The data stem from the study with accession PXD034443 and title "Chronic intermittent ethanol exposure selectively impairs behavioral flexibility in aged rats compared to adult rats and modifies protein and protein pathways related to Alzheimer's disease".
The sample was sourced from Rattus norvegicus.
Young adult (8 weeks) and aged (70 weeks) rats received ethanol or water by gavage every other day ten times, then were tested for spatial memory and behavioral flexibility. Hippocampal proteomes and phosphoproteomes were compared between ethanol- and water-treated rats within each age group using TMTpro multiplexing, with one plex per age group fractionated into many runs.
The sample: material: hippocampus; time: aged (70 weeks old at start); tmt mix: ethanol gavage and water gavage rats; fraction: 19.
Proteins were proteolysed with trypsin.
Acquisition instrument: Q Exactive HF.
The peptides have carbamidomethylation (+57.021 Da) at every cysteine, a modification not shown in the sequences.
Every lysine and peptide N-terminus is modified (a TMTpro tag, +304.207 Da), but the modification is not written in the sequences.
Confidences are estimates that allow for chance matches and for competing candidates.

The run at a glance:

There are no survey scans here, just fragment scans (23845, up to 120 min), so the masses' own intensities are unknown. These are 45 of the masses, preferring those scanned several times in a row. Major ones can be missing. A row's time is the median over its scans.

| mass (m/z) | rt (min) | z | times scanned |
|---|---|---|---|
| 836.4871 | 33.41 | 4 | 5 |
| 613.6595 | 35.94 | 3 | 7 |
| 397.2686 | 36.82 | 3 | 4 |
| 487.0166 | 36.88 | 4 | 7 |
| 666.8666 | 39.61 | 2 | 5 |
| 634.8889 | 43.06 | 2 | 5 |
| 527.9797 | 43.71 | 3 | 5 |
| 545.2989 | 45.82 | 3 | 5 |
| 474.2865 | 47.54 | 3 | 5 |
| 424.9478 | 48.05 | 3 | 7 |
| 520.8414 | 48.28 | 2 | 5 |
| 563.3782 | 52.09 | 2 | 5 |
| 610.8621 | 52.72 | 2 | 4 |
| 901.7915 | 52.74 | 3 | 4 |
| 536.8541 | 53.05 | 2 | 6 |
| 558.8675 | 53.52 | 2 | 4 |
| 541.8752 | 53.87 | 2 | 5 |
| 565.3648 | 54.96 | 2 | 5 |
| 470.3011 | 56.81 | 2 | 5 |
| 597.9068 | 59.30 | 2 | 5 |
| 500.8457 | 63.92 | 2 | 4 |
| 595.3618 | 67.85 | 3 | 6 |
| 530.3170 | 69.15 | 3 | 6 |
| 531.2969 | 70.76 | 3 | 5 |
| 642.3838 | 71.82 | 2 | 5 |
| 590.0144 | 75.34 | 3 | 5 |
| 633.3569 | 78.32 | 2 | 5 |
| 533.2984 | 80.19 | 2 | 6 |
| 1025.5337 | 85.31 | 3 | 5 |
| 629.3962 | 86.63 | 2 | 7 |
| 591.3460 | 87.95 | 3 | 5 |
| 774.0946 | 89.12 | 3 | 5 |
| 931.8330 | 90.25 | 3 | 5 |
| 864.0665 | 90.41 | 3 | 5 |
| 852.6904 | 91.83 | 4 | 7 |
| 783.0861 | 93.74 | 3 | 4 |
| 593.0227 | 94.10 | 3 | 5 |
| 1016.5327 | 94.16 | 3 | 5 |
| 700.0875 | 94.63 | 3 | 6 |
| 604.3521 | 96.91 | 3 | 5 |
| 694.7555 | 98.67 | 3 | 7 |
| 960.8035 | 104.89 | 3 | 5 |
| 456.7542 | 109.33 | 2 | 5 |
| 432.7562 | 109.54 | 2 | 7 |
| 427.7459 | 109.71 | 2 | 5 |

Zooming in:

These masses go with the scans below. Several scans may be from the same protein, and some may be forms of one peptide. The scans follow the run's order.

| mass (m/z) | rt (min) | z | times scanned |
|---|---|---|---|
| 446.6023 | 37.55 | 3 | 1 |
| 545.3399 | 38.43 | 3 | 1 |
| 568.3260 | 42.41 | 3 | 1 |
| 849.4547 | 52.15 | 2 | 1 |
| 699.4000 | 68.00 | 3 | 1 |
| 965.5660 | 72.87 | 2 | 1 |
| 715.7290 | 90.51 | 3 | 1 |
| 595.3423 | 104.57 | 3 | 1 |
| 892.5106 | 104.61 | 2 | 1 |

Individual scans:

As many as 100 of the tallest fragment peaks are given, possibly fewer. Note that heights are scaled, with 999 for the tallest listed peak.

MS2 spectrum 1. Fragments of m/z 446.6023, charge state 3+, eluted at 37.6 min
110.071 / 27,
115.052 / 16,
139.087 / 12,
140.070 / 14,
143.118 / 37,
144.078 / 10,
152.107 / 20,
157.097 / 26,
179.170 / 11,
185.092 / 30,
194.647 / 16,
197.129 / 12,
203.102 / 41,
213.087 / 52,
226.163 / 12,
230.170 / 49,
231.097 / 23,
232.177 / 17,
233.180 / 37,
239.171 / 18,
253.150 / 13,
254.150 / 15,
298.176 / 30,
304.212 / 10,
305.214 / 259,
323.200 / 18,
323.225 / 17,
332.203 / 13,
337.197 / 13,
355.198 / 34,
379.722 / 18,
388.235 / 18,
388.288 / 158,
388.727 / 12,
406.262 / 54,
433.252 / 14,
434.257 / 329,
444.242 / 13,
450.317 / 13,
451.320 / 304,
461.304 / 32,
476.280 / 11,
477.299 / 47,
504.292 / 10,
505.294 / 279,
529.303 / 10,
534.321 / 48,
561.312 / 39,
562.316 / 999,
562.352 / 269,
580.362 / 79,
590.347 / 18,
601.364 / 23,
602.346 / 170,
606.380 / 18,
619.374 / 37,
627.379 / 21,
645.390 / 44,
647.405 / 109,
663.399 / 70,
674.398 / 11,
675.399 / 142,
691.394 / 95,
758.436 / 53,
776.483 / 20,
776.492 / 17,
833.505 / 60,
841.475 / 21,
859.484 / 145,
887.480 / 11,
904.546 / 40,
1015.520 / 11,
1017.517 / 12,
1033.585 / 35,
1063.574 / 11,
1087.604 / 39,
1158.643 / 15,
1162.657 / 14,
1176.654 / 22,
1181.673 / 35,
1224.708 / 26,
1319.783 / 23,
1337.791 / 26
ID: DAAPVEK
Confidence: about even
From: Anaphase-promoting complex subunit 1 (Anapc1, A6HQ36), if the peptide is right
Ions assigned: {"y1": 451.320, "y1 2+": 226.163, "y2": 580.362, "y4": 776.483, "b3": 562.316, "b5": 758.436, "b6": 887.480, "y2-H2O": 562.352, "a3": 534.321, "a6": 859.484, "prec": 1337.791, "tag ion": 305.214}

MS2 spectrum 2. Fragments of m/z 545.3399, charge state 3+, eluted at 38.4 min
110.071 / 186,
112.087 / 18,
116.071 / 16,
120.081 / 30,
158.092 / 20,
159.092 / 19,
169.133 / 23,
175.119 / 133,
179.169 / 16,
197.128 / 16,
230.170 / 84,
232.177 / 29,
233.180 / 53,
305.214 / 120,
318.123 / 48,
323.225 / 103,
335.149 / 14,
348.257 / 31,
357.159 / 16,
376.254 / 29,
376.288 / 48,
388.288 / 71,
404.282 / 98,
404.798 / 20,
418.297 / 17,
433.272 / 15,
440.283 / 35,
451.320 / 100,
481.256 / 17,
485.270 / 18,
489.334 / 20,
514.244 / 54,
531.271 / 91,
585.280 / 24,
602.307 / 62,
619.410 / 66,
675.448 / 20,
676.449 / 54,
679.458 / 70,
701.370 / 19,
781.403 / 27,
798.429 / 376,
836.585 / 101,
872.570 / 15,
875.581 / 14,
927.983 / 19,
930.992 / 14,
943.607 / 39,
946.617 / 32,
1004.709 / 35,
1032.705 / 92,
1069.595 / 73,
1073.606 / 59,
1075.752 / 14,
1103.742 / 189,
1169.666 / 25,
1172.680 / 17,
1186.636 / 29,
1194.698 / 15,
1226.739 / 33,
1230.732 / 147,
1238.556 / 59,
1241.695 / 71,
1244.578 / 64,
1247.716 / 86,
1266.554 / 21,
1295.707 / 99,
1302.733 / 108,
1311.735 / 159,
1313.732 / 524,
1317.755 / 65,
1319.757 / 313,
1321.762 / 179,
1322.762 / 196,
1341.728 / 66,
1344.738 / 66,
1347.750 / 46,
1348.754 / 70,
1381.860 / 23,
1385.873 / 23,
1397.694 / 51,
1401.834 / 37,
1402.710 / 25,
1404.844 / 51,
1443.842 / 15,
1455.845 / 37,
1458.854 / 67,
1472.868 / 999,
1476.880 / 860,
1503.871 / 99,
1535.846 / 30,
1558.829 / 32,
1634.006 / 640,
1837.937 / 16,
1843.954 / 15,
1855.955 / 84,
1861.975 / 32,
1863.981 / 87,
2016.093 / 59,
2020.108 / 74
ID: VKPVAPVCR
Confidence: almost certain
From: Junctional adhesion molecule C (Jam3, Q68FQ2)
Ions assigned: {"y1": 175.119, "y2": 335.149, "y4": 531.271, "y5": 602.307, "y6": 701.370, "y7": 798.429, "y8": 1230.732, "b1": 404.282, "b2": 836.585, "b4": 1032.705, "b5": 1103.742, "y1-NH3": 158.092, "y2-NH3": 318.123, "y4-NH3": 514.244, "y5-NH3": 585.280, "y7-NH3": 781.403, "a1": 376.288, "a4": 1004.709, "a5": 1075.752, "prec": 1634.006, "R-NH3 immonium": 112.087, "tag ion": 305.214}

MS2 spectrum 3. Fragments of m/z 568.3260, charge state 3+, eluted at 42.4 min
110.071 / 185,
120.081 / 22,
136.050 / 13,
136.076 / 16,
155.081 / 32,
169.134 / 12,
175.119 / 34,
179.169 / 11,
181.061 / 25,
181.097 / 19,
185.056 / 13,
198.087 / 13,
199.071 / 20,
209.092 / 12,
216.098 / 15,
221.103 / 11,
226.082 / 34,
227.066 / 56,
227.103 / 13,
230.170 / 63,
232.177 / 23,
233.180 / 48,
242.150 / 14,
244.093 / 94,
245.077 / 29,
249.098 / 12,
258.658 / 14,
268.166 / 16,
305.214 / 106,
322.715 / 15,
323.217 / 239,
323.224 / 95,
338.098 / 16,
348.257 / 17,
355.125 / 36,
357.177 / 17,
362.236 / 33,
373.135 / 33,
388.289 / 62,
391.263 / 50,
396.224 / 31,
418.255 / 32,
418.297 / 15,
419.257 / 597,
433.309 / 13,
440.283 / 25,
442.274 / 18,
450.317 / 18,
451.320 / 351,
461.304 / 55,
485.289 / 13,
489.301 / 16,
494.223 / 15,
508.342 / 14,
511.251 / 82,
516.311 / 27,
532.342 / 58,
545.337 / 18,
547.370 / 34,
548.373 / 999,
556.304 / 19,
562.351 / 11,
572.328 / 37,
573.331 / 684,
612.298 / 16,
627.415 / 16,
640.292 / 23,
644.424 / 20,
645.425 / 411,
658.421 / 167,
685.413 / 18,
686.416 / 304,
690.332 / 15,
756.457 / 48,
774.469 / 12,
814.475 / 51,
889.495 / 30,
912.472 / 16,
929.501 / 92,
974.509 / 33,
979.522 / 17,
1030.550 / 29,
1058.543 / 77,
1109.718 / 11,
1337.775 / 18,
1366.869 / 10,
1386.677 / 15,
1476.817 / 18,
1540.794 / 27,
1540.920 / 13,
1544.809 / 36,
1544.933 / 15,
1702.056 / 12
ID: NPGIQDEPPK
Confidence: almost certain
From: 8-oxo-dGDP phosphatase NUDT18 (Nudt18, Q641Y7)
Ions assigned: {"y1": 451.320, "y2": 548.373, "y3": 645.425, "y3 2+": 323.217, "y4": 774.469, "y5": 889.495, "b1": 419.257, "b2": 516.311, "b3": 573.331, "b4": 686.416, "b5": 814.475, "b6": 929.501, "b7": 1058.543, "y1-H2O": 433.309, "y3-H2O": 627.415, "y4-H2O": 756.457, "b3-NH3": 556.304, "b6-NH3": 912.472, "a1": 391.263, "a3": 545.337, "a4": 658.421, "a7": 1030.550, "int(PG)": 155.081, "int(EP-H2O)": 209.092, "int(QD-CO)": 216.098, "int(DE-H2O)": 227.066, "int(EP)": 227.103, "int(IQ)": 242.150, "int(QD)": 244.093, "int(DE)": 245.077, "int(PGI)": 268.166, "int(QDE-H2O)": 355.125, "int(IQD)": 357.177, "int(QDE)": 373.135, "int(PGIQ)": 396.224, "int(PGIQD)": 511.251, "int(PGIQDE)": 640.292, "tag ion": 305.214}

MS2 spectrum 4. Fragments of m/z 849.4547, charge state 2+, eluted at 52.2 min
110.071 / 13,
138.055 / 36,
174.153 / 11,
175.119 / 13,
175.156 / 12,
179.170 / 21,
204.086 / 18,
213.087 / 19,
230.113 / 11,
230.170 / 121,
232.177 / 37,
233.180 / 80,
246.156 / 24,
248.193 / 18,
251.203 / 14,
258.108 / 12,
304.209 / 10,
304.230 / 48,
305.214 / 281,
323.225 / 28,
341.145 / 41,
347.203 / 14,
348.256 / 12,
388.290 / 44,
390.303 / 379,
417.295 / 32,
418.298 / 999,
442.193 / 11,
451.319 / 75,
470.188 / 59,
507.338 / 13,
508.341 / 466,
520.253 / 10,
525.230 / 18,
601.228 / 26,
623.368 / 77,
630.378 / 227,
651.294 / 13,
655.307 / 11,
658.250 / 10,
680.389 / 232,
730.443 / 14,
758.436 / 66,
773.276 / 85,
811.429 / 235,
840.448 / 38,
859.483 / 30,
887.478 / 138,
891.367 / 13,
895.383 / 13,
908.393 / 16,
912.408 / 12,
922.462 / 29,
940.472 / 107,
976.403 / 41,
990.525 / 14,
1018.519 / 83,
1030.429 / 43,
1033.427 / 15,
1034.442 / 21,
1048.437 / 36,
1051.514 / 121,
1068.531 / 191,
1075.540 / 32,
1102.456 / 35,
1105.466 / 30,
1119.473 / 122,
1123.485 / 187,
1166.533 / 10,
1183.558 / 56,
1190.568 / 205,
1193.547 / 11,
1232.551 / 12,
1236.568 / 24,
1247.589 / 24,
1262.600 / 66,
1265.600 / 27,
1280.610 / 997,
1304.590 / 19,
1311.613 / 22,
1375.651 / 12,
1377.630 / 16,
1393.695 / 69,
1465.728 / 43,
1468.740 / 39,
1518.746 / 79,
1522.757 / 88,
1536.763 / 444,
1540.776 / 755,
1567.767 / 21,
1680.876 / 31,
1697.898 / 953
ID: LPDQEMGDGK
Confidence: almost certain
From: Brefeldin A-inhibited guanine nucleotide-exchange protein 2 (Arfgef2, Q7TSU1)
Ions assigned: {"y1": 451.319, "y2": 508.341, "y3": 623.368, "y4": 680.389, "y5": 811.429, "y6": 940.472, "y7": 1068.531, "y8": 1183.558, "y9": 1280.610, "b1": 418.298, "b3": 630.378, "b4": 758.436, "b5": 887.478, "b6": 1018.519, "b7": 1075.540, "b8": 1190.568, "b9": 1247.589, "y6-H2O": 922.462, "y8-NH3": 1166.533, "y9-H2O": 1262.600, "a1": 390.303, "a4": 730.443, "a5": 859.483, "a6": 990.525, "prec-H2O 2+": 840.448, "prec": 1697.898, "int(PD)": 213.087, "int(QE-CO)": 230.113, "int(QE)": 258.108, "int(PDQ)": 341.145, "int(PDQE)": 470.188, "int(PDQEM)": 601.228, "int(PDQEMG)": 658.250, "tag ion": 305.214}

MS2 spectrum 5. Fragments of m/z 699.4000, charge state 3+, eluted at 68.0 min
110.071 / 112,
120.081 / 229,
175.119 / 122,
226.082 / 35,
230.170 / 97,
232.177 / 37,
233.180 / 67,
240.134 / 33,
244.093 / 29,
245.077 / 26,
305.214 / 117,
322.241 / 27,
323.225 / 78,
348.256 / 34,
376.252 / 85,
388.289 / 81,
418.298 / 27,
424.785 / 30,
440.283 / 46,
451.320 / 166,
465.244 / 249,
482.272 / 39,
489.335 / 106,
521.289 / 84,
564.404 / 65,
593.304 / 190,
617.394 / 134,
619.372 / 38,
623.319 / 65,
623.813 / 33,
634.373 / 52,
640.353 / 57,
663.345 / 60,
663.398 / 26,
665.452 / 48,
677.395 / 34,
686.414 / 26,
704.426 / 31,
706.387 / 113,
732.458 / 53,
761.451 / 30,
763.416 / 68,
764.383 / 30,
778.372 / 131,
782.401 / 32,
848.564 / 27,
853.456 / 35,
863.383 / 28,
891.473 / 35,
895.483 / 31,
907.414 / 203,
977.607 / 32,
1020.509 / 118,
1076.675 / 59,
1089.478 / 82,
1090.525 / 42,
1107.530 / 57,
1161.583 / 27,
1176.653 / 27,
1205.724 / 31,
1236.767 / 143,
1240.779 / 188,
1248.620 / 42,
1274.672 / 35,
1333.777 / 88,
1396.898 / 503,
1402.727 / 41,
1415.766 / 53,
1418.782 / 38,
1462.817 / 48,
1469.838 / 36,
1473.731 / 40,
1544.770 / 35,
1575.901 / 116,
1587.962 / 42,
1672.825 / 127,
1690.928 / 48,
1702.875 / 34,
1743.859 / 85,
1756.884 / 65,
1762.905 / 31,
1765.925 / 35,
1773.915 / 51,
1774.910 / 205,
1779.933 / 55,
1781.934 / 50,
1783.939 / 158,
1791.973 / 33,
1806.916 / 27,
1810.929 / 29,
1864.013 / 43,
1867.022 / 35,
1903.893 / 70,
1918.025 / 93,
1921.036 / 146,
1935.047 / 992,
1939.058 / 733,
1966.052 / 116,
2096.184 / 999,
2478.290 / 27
ID: TDLEQEVEQLKR
Confidence: highly likely
From: Optineurin (Optn, Q8R5M4)
Ions assigned: {"y1": 175.119, "y4": 848.564, "y4 2+": 424.785, "y5": 977.607, "y6": 1076.675, "y7": 1205.724, "y8": 1333.777, "y9": 1462.817, "y10": 1575.901, "y11": 1690.928, "b2": 521.289, "b3": 634.373, "b4": 763.416, "b5": 891.473, "b6": 1020.509, "b8": 1248.620, "prec": 2096.184, "tag ion": 305.214}

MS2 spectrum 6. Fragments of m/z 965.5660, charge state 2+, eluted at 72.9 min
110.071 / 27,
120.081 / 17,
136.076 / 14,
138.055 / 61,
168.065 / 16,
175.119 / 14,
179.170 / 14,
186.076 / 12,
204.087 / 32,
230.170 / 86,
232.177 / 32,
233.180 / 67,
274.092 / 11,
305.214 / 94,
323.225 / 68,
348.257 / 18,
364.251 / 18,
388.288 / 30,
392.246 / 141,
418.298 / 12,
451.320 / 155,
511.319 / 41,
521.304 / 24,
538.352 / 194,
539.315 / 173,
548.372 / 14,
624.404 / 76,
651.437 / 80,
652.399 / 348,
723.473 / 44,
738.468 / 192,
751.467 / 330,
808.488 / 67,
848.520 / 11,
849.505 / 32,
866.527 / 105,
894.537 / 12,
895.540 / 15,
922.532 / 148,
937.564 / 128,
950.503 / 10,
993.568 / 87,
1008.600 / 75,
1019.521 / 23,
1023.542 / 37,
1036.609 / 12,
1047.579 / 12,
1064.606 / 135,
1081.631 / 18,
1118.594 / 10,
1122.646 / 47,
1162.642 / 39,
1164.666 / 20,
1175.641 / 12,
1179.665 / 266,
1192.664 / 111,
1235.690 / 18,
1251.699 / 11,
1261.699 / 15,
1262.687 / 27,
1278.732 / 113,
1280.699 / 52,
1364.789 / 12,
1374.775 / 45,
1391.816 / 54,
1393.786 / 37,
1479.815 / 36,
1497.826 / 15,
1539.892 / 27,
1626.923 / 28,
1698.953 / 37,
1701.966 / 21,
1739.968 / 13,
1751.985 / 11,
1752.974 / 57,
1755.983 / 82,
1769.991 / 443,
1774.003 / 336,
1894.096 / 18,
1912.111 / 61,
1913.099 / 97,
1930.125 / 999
ID: SFLVGNAAQSLSK
Confidence: almost certain
From: Peroxisomal acyl-coenzyme A oxidase 1 (Acox1, P07872)
Ions assigned: {"y1": 451.320, "y2": 538.352, "y3": 651.437, "y4": 738.468, "y5": 866.527, "y6": 937.564, "y7": 1008.600, "y8": 1122.646, "y9": 1179.665, "y10": 1278.732, "y11": 1391.816, "b1": 392.246, "b2": 539.315, "b3": 652.399, "b4": 751.467, "b5": 808.488, "b6": 922.532, "b7": 993.568, "b8": 1064.606, "b9": 1192.664, "b12": 1479.815, "y5-H2O": 848.520, "y5-NH3": 849.505, "y9-NH3": 1162.642, "b2-H2O": 521.304, "b8-NH3": 1047.579, "b9-NH3": 1175.641, "b11-H2O": 1374.775, "a1": 364.251, "a2": 511.319, "a3": 624.404, "a4": 723.473, "a6": 894.537, "a8": 1036.609, "a9": 1164.666, "prec": 1930.125, "F immonium": 120.081, "tag ion": 305.214}

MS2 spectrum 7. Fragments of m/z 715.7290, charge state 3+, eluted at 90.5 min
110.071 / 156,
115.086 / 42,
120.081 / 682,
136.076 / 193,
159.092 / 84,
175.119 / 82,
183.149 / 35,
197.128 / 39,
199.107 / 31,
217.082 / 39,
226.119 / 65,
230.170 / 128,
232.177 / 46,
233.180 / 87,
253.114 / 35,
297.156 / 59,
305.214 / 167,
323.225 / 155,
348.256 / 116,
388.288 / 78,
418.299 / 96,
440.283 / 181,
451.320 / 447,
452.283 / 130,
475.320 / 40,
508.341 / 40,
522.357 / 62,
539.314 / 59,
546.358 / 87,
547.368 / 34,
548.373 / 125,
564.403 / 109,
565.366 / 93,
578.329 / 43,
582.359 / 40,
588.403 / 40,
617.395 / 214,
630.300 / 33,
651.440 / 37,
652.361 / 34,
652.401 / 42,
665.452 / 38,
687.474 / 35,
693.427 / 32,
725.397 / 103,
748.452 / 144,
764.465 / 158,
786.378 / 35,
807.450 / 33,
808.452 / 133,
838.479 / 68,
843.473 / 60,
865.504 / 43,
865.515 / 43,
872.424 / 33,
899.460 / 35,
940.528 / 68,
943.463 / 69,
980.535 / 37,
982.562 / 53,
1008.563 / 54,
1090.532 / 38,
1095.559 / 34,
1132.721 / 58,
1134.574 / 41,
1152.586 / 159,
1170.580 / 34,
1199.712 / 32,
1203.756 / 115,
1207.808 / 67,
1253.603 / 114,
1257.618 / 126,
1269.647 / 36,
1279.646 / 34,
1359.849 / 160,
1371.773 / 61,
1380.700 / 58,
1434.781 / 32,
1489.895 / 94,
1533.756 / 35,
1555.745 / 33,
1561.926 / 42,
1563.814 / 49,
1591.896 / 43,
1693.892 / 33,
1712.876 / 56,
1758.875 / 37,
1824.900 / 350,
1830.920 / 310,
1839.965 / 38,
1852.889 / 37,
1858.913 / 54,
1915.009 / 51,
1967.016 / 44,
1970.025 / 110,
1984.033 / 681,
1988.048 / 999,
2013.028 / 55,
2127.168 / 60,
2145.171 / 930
ID: FSLLTASSSITEMK and a sodium ion in place of a proton (+21.982 Da), position not fixed by the fragments
Confidence: less likely
From: Brefeldin A-inhibited guanine nucleotide-exchange protein 2 (Arfgef2, Q7TSU1), if the peptide is right
Ions assigned: {"y1": 451.320, "y2": 582.359, "y9": 1279.646, "y10": 1380.700, "y13": 1693.892, "b1": 452.283, "b2": 539.314, "b3": 652.401, "b12": 1563.814, "prec": 2145.171, "F immonium": 120.081, "tag ion": 305.214}

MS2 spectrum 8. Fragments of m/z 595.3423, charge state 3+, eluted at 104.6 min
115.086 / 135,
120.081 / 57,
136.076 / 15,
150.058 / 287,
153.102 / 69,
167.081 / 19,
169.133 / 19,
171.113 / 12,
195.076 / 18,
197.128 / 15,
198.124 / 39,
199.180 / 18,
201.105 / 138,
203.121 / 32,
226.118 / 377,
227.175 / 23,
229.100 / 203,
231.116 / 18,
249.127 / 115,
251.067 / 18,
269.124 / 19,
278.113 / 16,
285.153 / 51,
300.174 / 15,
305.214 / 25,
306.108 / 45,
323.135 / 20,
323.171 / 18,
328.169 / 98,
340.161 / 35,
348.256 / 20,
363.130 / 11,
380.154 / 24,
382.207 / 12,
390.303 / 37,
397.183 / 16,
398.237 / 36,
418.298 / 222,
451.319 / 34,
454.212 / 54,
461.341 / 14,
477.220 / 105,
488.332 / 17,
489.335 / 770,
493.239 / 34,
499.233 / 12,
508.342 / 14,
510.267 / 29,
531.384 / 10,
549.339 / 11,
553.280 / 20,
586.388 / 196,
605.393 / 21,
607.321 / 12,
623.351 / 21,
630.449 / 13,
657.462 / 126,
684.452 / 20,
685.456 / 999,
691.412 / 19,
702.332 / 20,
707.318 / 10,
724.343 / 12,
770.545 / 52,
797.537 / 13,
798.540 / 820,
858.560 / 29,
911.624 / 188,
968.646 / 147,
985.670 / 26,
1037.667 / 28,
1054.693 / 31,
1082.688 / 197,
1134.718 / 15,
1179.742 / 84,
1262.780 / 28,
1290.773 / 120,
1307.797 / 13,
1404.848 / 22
ID: LAPVLLGNPQPMVM
Confidence: almost certain
From: Anaphase-promoting complex subunit 1 (Anapc1, A6HQ36)
Ions assigned: {"y1": 150.058, "y2": 249.127, "y4": 477.220, "y6": 702.332, "b1": 418.298, "b2": 489.335, "b3": 586.388, "b4": 685.456, "b5": 798.540, "b6": 911.624, "b7": 968.646, "b8": 1082.688, "b9": 1179.742, "b10": 1307.797, "b11": 1404.848, "y2-H2O": 231.116, "b10-NH3": 1290.773, "a1": 390.303, "a2": 461.341, "a4": 657.462, "a5": 770.545, "a8": 1054.693, "int(PV-CO)": 169.133, "int(LG)": 171.113, "int(PV)": 197.128, "int(PQ-CO)": 198.124, "int(LL-CO)": 199.180, "int(PM-CO)": 201.105, "int(PQ)": 226.118, "int(LL)": 227.175, "int(PM)": 229.100, "int(GNP)": 269.124, "int(LGN)": 285.153, "int(PQP)": 323.171, "int(PMV)": 328.169, "int(NPQ)": 340.161, "int(LGNP)": 382.207, "int(GNPQ)": 397.183, "int(LLGN)": 398.237, "int(PQPM)": 454.212, "int(PQPMV)": 553.280, "tag ion": 305.214}

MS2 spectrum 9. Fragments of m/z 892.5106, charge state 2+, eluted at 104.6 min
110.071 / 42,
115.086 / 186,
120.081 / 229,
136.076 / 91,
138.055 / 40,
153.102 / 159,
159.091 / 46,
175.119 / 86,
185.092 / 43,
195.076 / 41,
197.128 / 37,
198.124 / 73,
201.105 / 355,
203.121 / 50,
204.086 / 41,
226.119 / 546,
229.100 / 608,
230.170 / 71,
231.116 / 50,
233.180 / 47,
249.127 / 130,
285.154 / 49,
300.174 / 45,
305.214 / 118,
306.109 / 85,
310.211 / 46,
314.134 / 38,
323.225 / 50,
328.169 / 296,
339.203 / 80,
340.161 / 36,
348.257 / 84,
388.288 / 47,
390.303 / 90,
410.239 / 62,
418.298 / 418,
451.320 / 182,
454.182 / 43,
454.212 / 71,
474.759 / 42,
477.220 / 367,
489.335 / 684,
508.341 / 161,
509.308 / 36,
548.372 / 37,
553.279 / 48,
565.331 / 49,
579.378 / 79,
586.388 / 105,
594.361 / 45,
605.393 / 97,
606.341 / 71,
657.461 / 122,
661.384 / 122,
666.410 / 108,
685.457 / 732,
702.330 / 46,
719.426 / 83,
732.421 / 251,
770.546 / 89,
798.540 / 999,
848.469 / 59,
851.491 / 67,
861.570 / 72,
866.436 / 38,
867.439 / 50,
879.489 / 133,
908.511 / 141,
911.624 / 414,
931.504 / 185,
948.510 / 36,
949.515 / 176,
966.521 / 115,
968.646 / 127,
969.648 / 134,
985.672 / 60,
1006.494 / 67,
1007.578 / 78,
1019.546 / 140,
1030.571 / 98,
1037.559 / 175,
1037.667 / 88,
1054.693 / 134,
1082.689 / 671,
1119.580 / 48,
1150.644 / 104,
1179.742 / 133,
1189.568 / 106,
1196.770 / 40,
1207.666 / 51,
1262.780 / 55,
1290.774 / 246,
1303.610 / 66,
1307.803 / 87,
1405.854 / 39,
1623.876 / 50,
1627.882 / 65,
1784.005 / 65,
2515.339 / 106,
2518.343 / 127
Same neutral mass as scan 8, in a different charge state and at about the same time. Shared peaks include scan 8's b6, b7, b8, b9, b10, y2, y4 and y6.
ID: LAPVLLGNPQPMVM
Confidence: almost certain
From: Anaphase-promoting complex subunit 1 (Anapc1, A6HQ36)
Ions assigned: {"y2": 249.127, "y4": 477.220, "y6": 702.330, "b1": 418.298, "b2": 489.335, "b3": 586.388, "b4": 685.457, "b5": 798.540, "b6": 911.624, "b7": 968.646, "b8": 1082.689, "b9": 1179.742, "b10": 1307.803, "y2-H2O": 231.116, "b10-NH3": 1290.774, "a1": 390.303, "a4": 657.461, "a5": 770.546, "a8": 1054.693, "prec": 1784.005, "int(LGN)": 285.154, "int(PVL)": 310.211, "int(PMV)": 328.169, "int(NPQ)": 340.161, "int(PQPM)": 454.212, "int(PQPMV)": 553.279, "int(PVLLGN)": 594.361, "tag ion": 305.214, "b7 isotope": 969.648}

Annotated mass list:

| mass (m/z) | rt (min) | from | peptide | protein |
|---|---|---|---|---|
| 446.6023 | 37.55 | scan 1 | DAAPVEK (uncertain) | Anapc1, if the peptide is right |
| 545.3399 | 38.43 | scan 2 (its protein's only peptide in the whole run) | VKPVAPVCR | Jam3 (rests on one peptide) |
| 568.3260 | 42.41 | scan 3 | NPGIQDEPPK | Nudt18 |
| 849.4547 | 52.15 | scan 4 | LPDQEMGDGK | Arfgef2 |
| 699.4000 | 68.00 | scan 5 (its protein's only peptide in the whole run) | TDLEQEVEQLKR | Optn (rests on one peptide) |
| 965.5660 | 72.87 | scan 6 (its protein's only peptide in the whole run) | SFLVGNAAQSLSK | Acox1 (rests on one peptide) |
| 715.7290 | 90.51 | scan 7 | FSLLTASSSITEMK with a sodium ion in place of a proton (+21.982 Da) (unlocalised) (only a guess) | Arfgef2, if the peptide is right |
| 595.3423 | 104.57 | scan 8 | LAPVLLGNPQPMVM | Anapc1 |
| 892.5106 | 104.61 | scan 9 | LAPVLLGNPQPMVM | Anapc1 |